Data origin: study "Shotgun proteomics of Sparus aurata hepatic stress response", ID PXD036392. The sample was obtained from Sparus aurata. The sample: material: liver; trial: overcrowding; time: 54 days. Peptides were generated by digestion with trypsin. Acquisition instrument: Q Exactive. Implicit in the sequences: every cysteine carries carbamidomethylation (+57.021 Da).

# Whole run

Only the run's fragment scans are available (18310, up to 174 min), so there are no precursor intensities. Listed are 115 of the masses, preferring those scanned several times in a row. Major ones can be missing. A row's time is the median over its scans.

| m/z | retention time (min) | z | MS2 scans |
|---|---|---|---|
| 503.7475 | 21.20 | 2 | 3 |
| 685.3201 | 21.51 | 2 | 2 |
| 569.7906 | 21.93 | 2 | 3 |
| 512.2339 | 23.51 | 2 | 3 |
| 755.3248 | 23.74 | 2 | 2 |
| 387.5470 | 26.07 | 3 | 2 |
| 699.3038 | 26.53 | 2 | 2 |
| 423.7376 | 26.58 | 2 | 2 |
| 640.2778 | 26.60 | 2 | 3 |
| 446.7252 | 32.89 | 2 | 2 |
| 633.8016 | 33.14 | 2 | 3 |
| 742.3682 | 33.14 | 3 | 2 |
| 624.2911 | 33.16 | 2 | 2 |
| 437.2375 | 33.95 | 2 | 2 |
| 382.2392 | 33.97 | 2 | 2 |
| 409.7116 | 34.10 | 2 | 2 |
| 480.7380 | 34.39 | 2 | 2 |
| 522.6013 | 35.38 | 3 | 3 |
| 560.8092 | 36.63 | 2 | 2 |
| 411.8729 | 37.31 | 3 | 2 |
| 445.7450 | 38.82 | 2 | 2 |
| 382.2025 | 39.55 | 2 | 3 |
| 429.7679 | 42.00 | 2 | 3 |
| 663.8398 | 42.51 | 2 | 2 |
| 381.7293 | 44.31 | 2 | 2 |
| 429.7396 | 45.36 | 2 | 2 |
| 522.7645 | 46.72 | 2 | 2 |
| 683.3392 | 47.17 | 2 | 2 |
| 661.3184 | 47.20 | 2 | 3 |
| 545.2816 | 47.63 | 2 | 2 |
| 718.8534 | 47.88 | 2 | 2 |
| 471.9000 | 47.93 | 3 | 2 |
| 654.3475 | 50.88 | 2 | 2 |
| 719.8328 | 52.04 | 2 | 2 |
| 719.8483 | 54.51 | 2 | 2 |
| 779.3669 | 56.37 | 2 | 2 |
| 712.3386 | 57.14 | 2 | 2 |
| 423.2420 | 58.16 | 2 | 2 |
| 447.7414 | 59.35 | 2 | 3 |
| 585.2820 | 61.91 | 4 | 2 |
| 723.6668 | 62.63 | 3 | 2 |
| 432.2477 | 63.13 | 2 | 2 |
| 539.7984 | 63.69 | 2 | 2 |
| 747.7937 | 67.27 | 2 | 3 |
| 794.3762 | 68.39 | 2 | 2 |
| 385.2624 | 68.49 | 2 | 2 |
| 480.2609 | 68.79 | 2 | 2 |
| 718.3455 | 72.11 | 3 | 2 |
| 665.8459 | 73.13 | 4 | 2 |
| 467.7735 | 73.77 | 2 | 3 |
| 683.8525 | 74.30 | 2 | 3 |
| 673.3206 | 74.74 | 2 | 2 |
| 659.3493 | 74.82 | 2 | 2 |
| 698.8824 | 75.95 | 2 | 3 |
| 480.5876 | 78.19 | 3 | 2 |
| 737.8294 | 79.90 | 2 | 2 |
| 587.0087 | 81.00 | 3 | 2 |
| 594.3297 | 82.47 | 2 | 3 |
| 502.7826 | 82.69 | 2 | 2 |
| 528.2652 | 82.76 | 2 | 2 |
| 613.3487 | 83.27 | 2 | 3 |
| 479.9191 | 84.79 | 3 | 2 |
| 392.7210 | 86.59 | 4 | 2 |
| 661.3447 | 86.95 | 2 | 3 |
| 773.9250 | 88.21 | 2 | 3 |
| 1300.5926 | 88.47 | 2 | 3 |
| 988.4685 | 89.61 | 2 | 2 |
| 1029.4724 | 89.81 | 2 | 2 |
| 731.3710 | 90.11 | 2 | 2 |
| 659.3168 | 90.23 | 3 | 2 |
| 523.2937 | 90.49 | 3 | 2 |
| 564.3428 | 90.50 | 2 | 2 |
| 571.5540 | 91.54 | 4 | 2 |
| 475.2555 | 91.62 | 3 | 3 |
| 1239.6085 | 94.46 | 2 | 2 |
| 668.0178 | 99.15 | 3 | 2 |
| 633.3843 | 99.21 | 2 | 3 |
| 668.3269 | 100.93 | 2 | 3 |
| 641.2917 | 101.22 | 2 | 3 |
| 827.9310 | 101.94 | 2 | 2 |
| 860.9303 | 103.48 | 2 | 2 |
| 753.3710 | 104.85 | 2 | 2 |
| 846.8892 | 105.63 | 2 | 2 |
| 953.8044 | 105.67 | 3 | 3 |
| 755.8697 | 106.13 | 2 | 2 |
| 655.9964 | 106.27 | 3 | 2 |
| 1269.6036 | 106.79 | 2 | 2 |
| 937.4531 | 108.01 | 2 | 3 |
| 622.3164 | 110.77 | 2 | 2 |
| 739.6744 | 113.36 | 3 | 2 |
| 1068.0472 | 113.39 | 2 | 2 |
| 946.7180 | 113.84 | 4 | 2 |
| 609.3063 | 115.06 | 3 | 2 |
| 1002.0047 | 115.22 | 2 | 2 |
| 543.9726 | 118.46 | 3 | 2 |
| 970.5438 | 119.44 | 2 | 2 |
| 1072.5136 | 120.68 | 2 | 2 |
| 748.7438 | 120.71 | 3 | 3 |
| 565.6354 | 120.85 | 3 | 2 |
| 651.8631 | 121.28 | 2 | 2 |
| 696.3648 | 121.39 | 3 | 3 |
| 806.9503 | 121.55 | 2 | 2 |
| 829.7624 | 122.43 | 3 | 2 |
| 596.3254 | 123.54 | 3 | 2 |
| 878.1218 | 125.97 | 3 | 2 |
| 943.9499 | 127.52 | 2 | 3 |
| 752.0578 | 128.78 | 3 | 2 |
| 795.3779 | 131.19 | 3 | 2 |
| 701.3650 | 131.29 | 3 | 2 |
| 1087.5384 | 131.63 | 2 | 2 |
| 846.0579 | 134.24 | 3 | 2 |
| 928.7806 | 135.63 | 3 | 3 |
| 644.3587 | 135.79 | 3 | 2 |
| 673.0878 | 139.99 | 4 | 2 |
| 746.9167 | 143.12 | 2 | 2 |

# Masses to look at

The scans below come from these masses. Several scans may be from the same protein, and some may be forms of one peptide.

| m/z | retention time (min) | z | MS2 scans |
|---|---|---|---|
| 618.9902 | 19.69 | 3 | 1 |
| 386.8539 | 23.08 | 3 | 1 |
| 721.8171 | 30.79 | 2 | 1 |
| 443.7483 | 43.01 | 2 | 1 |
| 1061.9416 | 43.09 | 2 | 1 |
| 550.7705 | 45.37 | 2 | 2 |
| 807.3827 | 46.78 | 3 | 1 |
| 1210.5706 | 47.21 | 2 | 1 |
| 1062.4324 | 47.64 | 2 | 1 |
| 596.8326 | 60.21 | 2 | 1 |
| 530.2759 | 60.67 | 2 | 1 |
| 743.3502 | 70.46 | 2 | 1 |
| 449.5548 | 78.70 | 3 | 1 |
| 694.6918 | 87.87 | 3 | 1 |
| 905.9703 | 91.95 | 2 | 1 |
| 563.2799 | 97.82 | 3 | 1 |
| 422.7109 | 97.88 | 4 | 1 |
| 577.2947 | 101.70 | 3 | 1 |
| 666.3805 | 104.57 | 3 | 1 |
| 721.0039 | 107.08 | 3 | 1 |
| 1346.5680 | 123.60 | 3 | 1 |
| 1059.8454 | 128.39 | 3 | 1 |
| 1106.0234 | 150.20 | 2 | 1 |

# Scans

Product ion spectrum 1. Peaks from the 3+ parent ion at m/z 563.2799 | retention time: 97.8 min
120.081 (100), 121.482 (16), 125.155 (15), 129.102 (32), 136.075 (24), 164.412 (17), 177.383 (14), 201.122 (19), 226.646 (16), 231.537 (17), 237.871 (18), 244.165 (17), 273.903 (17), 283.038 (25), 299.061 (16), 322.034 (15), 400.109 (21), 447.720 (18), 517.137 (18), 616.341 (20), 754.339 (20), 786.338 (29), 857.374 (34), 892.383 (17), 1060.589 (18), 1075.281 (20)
Assignments:
y2	244.165
b7	786.338
b8	857.374
y1-H2O	129.102
a2	201.122
imm F	120.081
Match: DISHFDAAFFGVHPK
Conf.: uncertain, 60%

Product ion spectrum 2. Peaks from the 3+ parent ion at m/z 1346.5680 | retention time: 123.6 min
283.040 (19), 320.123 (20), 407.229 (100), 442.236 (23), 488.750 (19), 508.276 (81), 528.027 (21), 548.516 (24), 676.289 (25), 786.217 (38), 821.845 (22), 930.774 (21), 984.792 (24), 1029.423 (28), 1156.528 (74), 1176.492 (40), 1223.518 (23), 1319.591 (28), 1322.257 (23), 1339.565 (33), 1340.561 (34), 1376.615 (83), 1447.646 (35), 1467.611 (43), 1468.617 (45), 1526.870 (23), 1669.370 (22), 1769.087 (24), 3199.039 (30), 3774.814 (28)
Assignments:
y3	407.229
y4	508.276
y10	1156.528
y11	1319.591
y12	1376.615
y13	1447.646
b6	676.289
b9	1029.423
b10	1176.492
b11	1339.565
b12	1467.611
precursor-H2O+++	1340.561
int(GFD)	320.123
b12 iso1	1468.617
Match: (+42.01)-SGFDNLHTDFYQSSYSVDDQNQAGYGYNNAETPYK
Conf.: probable, 90%

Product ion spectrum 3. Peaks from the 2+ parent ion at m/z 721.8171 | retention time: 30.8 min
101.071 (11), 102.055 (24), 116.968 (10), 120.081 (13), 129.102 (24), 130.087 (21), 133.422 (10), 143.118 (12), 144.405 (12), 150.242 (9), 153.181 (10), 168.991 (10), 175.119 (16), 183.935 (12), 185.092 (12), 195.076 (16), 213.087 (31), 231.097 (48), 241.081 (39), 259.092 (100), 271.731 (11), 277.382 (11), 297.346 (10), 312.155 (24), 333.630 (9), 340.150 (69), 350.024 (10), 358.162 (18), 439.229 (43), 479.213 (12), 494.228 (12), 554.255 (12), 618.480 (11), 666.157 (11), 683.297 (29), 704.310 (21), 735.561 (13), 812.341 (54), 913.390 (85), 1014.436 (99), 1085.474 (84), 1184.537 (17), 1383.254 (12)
Assignments:
y1	175.119
y3	439.229
y4	554.255
y5	683.297
y6	812.341
y7	913.390
y8	1014.436
y9	1085.474
y10	1184.537
b2	259.092
b3	358.162
b2-H2O	241.081
b3-H2O	340.150
a1	102.055
a2	231.097
Match: EEVATTEEDTYR
Conf.: secure, 99%

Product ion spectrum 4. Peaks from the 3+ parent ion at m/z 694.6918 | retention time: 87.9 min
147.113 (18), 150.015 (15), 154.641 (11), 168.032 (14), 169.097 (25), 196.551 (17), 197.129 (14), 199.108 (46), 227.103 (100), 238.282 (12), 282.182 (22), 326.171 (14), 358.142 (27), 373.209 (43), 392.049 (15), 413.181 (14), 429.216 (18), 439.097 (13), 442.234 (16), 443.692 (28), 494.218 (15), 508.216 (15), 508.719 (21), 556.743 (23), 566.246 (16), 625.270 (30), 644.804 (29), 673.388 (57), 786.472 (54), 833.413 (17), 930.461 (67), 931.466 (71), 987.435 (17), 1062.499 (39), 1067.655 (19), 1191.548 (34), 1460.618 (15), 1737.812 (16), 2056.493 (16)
Assignments:
y1	147.113
y7	673.388
y8	786.472
y11	1067.655
b5	625.270
b7++	443.692
b8++	508.216
b9++	556.743
int(PAL)	282.182
Match: DRTHDFNEPALIGGDIAIK
Conf.: probable, 90%

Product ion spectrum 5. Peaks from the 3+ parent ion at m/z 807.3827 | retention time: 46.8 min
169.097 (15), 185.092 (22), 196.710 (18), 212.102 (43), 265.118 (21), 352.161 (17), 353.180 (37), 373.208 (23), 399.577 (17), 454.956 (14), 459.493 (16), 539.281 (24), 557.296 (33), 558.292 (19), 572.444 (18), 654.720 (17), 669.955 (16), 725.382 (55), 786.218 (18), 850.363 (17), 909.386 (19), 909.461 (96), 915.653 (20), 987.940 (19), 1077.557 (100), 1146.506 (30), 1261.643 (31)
Assignments:
y3	373.208
y5	557.296
y7	725.382
y9	909.461
y11	1077.557
y11++	539.281
y13	1261.643
a2	265.118
int(PA)	169.097
int(PS)	185.092
int(PN)	212.102
int(PSPA)	353.180
Match: EYPNSAANTPNPSPAPSPAPSPEK
Conf.: probable, 90%

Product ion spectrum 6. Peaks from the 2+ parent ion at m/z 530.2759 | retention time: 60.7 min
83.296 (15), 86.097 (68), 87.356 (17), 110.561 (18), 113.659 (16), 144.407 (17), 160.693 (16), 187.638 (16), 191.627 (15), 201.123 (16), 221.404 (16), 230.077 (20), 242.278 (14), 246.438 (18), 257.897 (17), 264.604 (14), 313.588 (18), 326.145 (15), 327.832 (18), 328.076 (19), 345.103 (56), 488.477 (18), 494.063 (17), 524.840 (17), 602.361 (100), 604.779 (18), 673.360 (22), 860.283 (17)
Assignments:
y6	602.361
b2	230.077
b3	345.103
b3-NH3	328.076
imm L/I	86.097
Match: DNDLAAVVSR
Conf.: probable, 90%

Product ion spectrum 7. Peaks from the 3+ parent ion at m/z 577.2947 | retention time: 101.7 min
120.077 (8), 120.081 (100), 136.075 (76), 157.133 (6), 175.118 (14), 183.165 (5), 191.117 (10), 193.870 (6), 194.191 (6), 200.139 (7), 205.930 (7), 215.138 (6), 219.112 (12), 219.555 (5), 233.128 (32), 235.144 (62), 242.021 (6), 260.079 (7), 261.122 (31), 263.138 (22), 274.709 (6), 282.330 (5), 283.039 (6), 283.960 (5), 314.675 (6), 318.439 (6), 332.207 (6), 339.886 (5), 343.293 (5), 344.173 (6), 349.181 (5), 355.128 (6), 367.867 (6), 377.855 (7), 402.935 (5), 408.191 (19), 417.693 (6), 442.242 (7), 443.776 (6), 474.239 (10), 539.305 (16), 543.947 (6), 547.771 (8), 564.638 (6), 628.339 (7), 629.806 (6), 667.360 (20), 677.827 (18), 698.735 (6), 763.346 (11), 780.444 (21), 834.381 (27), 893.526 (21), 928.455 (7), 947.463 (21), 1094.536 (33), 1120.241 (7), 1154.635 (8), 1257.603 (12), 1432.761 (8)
Assignments:
y1	175.118
y3	349.181
y6	763.346
y7	834.381
y7++	417.693
y8	947.463
y8++	474.239
y9	1094.536
y9++	547.771
y10	1257.603
y11++	677.827
b2	263.138
a2	235.144
int(PY-CO)	233.128
int(PY)	261.122
int(PYF)	408.191
imm F	120.081
imm Y	136.075
Match: VYIPYFIANHYSSR
Conf.: secure, 99%

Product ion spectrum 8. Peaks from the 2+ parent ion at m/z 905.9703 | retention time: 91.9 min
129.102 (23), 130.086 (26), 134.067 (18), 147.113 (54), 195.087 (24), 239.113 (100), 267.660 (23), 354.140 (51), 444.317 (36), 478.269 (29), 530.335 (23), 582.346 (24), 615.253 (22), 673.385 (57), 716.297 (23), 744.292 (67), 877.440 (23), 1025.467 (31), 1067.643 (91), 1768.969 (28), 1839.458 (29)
Relative to scan 4, this peptide measures about 271.13 Da lighter. Recurring here: scan 4's y1, y7 and y11. Shifted by that mass: scan 4's b5 to 354.140 (b3 here).
Assignments:
y1	147.113
y4	444.317
y7	673.385
y11	1067.643
b2	239.113
b3	354.140
b5	615.253
b6	744.292
b9	1025.467
y1-H2O	129.102
y1-NH3	130.086
a6	716.297
Match: THDFNEPALIGGDIAIK
Conf.: secure, 99%

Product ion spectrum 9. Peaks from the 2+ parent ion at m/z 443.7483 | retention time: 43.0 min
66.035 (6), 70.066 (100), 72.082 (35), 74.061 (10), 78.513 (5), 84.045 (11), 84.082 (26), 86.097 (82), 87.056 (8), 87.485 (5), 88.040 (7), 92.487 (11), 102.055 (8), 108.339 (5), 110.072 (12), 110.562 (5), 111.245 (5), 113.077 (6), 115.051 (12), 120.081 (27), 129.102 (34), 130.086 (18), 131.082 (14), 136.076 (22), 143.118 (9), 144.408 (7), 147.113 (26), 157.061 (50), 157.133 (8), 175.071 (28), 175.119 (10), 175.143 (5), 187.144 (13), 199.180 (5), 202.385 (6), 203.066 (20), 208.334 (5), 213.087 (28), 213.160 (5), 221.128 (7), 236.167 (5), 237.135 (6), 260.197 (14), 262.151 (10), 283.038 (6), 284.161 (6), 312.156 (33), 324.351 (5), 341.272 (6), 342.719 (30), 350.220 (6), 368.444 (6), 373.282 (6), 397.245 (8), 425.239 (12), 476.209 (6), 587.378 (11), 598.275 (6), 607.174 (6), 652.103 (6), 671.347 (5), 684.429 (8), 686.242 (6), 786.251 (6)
Assignments:
y1	147.113
y2	260.197
y3	373.282
y5	587.378
y6	684.429
y6++	342.719
b2	203.066
y1-H2O	129.102
y1-NH3	130.086
a2	175.071
int(DP)	213.087
int(VI)	213.160
int(PDV)	312.156
int(PDVI)	425.239
imm P	70.066
imm V	72.082
imm K-NH3	84.082
imm L/I	86.097
imm D	88.040
Match: SDPDVILK
Conf.: favoured, 75%

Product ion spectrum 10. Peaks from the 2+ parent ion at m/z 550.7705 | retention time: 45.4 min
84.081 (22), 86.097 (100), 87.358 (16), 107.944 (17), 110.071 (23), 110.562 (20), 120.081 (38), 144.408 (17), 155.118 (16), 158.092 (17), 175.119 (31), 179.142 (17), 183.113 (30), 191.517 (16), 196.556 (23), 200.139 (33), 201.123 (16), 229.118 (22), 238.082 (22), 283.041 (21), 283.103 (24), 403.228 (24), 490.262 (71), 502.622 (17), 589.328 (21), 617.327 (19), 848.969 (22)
Assignments:
y1	175.119
y3	403.228
y4	490.262
y5	589.328
b4	283.103
y1-NH3	158.092
int(TV-H2O)	183.113
int(TV)	201.123
int(LD)	229.118
imm L/I	86.097
Match: (-17.03)-QGGGQTVSLDR
Conf.: secure, 99%

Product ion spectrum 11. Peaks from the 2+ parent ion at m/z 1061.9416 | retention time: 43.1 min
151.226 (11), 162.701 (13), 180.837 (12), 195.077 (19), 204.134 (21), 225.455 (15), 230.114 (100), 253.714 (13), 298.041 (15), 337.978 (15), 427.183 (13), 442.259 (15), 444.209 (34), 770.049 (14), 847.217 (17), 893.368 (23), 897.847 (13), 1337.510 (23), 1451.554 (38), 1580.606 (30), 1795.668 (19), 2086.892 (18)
Assignments:
y2	204.134
y8	893.368
y12	1337.510
y13	1451.554
y14	1580.606
y16++	897.847
b2	230.114
b4	444.209
b4-NH3	427.183
Match: TQVDVENGEEEEDDAQMGK
Conf.: probable, 90%

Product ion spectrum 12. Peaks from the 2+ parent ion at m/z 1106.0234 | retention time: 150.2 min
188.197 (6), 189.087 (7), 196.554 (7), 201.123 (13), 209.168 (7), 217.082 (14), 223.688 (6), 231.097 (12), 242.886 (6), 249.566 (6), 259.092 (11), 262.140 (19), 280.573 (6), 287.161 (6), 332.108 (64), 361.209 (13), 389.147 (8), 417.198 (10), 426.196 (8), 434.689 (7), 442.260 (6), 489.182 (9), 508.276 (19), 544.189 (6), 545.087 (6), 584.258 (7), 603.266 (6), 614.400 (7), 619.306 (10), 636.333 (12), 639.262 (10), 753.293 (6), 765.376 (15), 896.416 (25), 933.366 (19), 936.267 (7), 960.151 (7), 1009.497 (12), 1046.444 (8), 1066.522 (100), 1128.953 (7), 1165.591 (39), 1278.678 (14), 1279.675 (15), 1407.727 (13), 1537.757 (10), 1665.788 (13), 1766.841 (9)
Assignments:
y8	1009.497
y9	1165.591
y10	1278.678
y15	1766.841
b2	231.097
b9	933.366
b10	1046.444
y10 iso1	1279.675
Match: TEVDSENGTIRDEFAVLCR
Conf.: probable, 90%

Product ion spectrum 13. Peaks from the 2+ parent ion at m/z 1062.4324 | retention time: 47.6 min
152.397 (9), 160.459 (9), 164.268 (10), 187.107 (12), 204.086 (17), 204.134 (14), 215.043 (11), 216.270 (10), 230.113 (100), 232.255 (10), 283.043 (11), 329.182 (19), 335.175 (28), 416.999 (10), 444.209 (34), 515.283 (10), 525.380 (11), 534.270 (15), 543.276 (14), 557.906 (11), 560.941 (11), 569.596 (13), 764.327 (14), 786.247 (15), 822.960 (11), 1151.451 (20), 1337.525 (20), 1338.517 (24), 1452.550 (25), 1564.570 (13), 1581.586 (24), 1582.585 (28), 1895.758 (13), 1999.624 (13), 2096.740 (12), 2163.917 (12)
Assignments:
y2	204.134
y3	335.175
y5	534.270
y7	764.327
y10	1151.451
y12	1337.525
b2	230.113
b3	329.182
b4	444.209
b5	543.276
y2-NH3	187.107
a5	515.283
y12 iso1	1338.517
Match: TQVDVENGEEEEDDAQMGK as its M+1 isotope
Conf.: probable, 90%

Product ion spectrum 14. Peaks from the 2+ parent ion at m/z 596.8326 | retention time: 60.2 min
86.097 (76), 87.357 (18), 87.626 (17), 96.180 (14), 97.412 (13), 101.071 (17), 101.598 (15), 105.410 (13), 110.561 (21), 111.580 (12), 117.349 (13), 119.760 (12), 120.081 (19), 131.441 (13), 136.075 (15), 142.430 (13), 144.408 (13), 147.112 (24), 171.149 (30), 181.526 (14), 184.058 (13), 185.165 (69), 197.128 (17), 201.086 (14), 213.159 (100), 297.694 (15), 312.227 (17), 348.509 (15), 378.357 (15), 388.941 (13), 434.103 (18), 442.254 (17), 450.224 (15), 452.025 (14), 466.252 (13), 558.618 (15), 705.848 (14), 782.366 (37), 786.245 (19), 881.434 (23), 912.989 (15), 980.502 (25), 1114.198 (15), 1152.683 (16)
Assignments:
y1	147.112
y7	782.366
y8	881.434
y9	980.502
b2	213.159
b3	312.227
a2	185.165
imm L/I	86.097
imm Q	101.071
imm F	120.081
Match: VLVVSSQFEGK
Conf.: probable, 90%

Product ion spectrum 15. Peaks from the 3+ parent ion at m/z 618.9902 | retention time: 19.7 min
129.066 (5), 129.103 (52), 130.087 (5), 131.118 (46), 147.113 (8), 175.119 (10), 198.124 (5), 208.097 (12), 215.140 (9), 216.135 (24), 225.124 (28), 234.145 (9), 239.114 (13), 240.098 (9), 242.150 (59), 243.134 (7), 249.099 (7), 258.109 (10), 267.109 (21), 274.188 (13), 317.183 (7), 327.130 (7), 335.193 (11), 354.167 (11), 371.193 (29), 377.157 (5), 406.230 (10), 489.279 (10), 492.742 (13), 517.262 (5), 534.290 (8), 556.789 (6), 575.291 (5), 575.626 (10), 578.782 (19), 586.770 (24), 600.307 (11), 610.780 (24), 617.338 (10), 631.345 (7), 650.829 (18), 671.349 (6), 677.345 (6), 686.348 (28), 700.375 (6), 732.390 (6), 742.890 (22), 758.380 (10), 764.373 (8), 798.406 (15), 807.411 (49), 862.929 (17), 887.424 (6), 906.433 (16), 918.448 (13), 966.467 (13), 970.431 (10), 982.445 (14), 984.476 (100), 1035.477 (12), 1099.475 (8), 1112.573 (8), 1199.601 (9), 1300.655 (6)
Assignments:
y1	147.113
y2	234.145
y3	335.193
y4	406.230
y5	534.290
y6	671.349
y7	758.380
y8	887.424
y9	984.476
y9++	492.742
y10	1112.573
y10++	556.789
y11	1199.601
y11++	600.307
y12	1300.655
y12++	650.829
y13++	686.348
y14++	742.890
y15++	807.411
b2	242.150
b3	371.193
y1-H2O	129.103
y1-NH3	130.087
y2-H2O	216.135
y3-H2O	317.183
y5-NH3	517.262
y9-H2O	966.467
y13-H2O++	677.345
y15-H2O++	798.406
y16-NH3++	862.929
b2-NH3	225.124
b3-NH3	354.167
int(EL-CO)	215.140
int(QE-H2O)	240.098
int(EL)	243.134
int(QE)	258.109
Match: LQELATSKPESHQATSK
Conf.: secure, 99%
Likely also present: QQSMM(+15.99)QSQVR, charge 2, m/z 619.78; its peaks: y1 175.119, y2 274.188, y4 489.279, y5 617.338, y6 764.373, y8 982.445

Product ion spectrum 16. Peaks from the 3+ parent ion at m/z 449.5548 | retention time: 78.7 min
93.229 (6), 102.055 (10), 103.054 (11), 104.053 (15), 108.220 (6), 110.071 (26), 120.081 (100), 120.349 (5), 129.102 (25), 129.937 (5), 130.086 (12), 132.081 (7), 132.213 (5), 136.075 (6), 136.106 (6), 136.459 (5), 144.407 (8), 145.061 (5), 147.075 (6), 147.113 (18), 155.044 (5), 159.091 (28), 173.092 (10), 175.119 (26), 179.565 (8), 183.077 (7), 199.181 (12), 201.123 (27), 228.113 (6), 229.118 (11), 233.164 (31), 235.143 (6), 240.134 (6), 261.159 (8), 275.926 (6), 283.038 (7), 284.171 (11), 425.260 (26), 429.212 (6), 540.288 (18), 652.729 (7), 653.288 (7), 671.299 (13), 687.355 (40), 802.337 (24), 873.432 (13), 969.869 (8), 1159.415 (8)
Assignments:
y1	175.119
y3	425.260
y4	540.288
y5	687.355
y6	873.432
b2	229.118
a2	201.123
imm E	102.055
imm H	110.071
imm F	120.081
imm W	159.091
Match: VEASSWFDHIR
Conf.: secure, 99%

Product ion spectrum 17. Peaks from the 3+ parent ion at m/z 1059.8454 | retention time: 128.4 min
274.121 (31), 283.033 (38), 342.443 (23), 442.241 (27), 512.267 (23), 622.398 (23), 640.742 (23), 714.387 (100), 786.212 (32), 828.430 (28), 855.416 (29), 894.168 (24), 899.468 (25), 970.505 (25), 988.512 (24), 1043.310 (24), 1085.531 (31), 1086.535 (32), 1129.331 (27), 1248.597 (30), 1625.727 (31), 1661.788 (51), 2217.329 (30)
Assignments:
y6	714.387
y7	828.430
y8	899.468
y9	970.505
y10	1085.531
y11	1248.597
y15	1661.788
b3	274.121
y10 iso1	1086.535
Match: AAMFPETLEEGVQIPSTQYDAANPTNVQR
Conf.: probable, 90%

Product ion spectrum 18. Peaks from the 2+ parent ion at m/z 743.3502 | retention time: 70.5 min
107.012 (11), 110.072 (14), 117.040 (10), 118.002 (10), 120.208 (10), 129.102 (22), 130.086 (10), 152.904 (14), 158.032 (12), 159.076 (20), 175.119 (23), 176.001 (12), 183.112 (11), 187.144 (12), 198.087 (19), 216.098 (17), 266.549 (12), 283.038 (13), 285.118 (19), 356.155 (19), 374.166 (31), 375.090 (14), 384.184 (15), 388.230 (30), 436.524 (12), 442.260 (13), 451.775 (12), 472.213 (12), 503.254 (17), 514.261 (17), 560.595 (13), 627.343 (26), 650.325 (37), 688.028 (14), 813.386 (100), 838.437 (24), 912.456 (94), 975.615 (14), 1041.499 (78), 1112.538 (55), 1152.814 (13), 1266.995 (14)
Assignments:
y1	175.119
y3	388.230
y4	503.254
y5	650.325
y6	813.386
y7	912.456
y8	1041.499
y9	1112.538
b2	159.076
b4	374.166
b4-H2O	356.155
int(NT-H2O)	198.087
int(NT)	216.098
Match: ASNTAEVYFDNVR
Conf.: secure, 99%

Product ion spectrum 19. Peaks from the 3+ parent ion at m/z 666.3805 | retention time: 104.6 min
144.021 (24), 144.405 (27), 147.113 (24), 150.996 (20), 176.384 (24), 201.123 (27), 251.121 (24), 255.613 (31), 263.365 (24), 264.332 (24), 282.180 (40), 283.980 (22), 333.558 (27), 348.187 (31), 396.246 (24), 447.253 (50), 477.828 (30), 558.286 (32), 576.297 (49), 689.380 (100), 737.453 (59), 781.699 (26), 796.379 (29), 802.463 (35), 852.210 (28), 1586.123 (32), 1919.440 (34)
Assignments:
y1	147.113
y3	348.187
y4	447.253
y5	576.297
y6	689.380
y7	802.463
b7	737.453
y5-H2O	558.286
int(PLA)	282.180
Match: DKLPLAVVGSNTIIEVNSK
Conf.: probable, 90%

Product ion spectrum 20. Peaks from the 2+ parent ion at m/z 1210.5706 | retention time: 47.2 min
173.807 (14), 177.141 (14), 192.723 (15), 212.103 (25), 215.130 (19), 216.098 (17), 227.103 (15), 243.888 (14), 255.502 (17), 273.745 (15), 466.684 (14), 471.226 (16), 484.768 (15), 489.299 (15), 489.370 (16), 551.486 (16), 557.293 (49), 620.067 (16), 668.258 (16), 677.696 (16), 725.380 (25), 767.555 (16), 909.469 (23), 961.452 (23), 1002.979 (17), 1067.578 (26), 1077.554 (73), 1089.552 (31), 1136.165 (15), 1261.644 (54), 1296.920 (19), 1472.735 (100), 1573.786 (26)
The same neutral mass as scan 5, in a different charge state and at about the same time. Shared peaks include that scan's y5, y7, y9, y11 and y13.
Assignments:
y5	557.293
y7	725.380
y9	909.469
y11	1077.554
y13	1261.644
y15	1472.735
y16	1573.786
int(PN)	212.103
int(NT)	216.098
int(PE)	227.103
Match: EYPNSAANTPNPSPAPSPAPSPEK
Conf.: probable, 90%

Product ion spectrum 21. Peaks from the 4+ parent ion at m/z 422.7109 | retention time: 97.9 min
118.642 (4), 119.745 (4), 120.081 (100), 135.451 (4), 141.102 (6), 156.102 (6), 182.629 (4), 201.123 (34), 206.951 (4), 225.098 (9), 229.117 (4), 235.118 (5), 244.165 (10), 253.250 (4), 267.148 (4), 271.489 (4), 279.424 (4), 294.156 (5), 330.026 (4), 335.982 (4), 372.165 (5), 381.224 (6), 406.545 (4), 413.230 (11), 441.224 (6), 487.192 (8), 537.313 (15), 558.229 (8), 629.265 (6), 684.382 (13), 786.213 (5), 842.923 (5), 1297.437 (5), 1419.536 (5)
Assignments:
y2	244.165
y3	381.224
y5	537.313
y6	684.382
b2	229.117
a2	201.123
int(SH)	225.098
int(HP)	235.118
int(GVH)	294.156
int(SHF)	372.165
int(FGVH)	441.224
int(SHFD)	487.192
imm F	120.081
Match: DISHFDAAFFGVHPK
Conf.: probable, 90%

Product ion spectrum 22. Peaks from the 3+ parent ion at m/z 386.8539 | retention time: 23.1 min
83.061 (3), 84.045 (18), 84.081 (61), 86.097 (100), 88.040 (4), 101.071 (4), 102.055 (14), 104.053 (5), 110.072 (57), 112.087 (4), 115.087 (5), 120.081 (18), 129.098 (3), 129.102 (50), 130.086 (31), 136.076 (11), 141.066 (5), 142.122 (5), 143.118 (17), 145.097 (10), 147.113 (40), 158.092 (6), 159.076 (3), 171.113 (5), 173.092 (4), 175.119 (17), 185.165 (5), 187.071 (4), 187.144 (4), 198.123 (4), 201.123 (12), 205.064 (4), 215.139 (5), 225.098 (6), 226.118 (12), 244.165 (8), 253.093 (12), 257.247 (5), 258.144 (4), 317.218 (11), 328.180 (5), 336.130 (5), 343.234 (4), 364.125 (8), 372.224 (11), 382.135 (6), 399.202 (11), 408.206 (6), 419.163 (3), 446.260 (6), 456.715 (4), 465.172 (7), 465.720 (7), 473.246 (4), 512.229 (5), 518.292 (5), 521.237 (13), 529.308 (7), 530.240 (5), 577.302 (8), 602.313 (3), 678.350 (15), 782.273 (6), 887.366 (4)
Assignments:
y1	147.113
y3	317.218
y4	446.260
y5	577.302
y6	678.350
y7++	408.206
y8++	465.720
y9++	530.240
y1-H2O	129.102
y1-NH3	130.086
y7-H2O++	399.202
y8-H2O++	456.715
y9-H2O++	521.237
a2	201.123
int(GL-CO)	143.118
int(EG-CO)	159.076
int(GL)	171.113
int(EG)	187.071
int(DH-CO)	225.098
int(DH)	253.093
int(EDH-H2O)	364.125
int(EDH)	382.135
imm E-H2O	84.045
imm K-NH3	84.081
imm L/I	86.097
imm D	88.040
imm E	102.055
imm M	104.053
imm H	110.072
Match: VEDHTMEGLK
Conf.: secure, 99%

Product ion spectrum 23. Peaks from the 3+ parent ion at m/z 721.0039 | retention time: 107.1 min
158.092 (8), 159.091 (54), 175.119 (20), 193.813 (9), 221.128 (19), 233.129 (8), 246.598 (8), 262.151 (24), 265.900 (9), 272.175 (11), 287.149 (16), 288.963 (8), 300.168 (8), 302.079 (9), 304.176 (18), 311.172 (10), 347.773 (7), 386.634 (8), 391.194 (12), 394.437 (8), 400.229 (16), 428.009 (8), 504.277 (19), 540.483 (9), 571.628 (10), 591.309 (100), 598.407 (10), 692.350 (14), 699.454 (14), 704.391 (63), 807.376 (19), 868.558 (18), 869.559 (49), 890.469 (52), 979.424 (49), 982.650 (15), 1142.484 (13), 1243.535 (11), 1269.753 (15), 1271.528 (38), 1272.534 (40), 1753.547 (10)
Assignments:
y1	175.119
y2	262.151
y3	391.194
y4	504.277
y5	591.309
y6	704.391
y7	890.469
b2	304.176
b5	692.350
b6	807.376
b8	979.424
b9	1142.484
b10	1271.528
y1-NH3	158.092
b2-NH3	287.149
a10	1243.535
int(WL-CO)	272.175
int(WL)	300.168
imm W	159.091
b10 iso1	1272.534
Match: FRPYQDGDYEWLSIESR
Conf.: secure, 99%

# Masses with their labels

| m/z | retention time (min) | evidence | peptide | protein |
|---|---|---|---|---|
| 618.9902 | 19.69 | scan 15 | LQELATSKPESHQATSK | FASN |
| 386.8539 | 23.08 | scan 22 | VEDHTMEGLK | ACADVL |
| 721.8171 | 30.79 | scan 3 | EEVATTEEDTYR | Metalloendopeptidase (A0A671UHR6) |
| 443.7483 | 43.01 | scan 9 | SDPDVILK (uncertain) | pa2g4b, if the peptide is right |
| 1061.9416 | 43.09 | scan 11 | TQVDVENGEEEEDDAQMGK | a variant or close relative of LMNB2 |
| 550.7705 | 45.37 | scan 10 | (-17.03)-QGGGQTVSLDR | Metalloendopeptidase (A0A671UHR6) |
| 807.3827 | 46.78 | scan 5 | EYPNSAANTPNPSPAPSPAPSPEK | PLPBP |
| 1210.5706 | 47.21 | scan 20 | EYPNSAANTPNPSPAPSPAPSPEK | PLPBP |
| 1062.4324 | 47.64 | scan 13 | TQVDVENGEEEEDDAQMGK as its M+1 isotope | a variant or close relative of LMNB2 |
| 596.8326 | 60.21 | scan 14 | VLVVSSQFEGK | BOLA2B |
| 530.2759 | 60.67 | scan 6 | DNDLAAVVSR | LMNB2 |
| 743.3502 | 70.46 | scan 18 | ASNTAEVYFDNVR | ACADVL |
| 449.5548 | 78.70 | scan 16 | VEASSWFDHIR | Sulfotransferase (A0A671Z0V8) |
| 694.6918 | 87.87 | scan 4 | DRTHDFNEPALIGGDIAIK | Metalloendopeptidase (A0A671UHR6) |
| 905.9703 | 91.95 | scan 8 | THDFNEPALIGGDIAIK | Metalloendopeptidase (A0A671UHR6) |
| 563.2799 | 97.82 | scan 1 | DISHFDAAFFGVHPK (uncertain) | FASN, if the peptide is right |
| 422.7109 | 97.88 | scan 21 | DISHFDAAFFGVHPK | FASN |
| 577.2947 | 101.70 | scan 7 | VYIPYFIANHYSSR | Metalloendopeptidase (A0A671UHR6) |
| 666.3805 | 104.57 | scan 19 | DKLPLAVVGSNTIIEVNSK | SEPTIN7 |
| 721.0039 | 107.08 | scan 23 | FRPYQDGDYEWLSIESR | Metalloendopeptidase (A0A671UHR6) |
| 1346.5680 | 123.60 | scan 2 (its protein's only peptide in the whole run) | (+42.01)-SGFDNLHTDFYQSSYSVDDQNQAGYGYNNAETPYK | YIPF5 (rests on one peptide) |
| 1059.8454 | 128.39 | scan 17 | AAMFPETLEEGVQIPSTQYDAANPTNVQR | CTNNB1 |
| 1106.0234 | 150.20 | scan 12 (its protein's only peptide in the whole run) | TEVDSENGTIRDEFAVLCR | RYR1 (rests on one peptide) |

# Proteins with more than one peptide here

- Scans 3, 4, 7, 8, 10 and 23: 6 peptides of Metalloendopeptidase (LOC115580127, A0A671UHR6). These scans cover residues 21-32, 46-64, 89-102, 122-138 and 148-158 of its 268 residues.
- Scans 6, 11 and 13: 2 peptides of Lamin B2 (LMNB2, A0A671Y1Y3) or of its close relatives.
- Scans 15 and 21: 2 peptides of Fatty acid synthase (FASN, A0A671VHI6). These scans cover residues 56-70 and 2176-2192 of its 2493 residues. Scan 1 may belong here too.
- Scans 18 and 22: 2 peptides of Very long-chain specific acyl-CoA dehydrogenase, mitochondrial (ACADVL, A0A671WET0). These scans cover residues 132-141 and 308-320 of its 659 residues.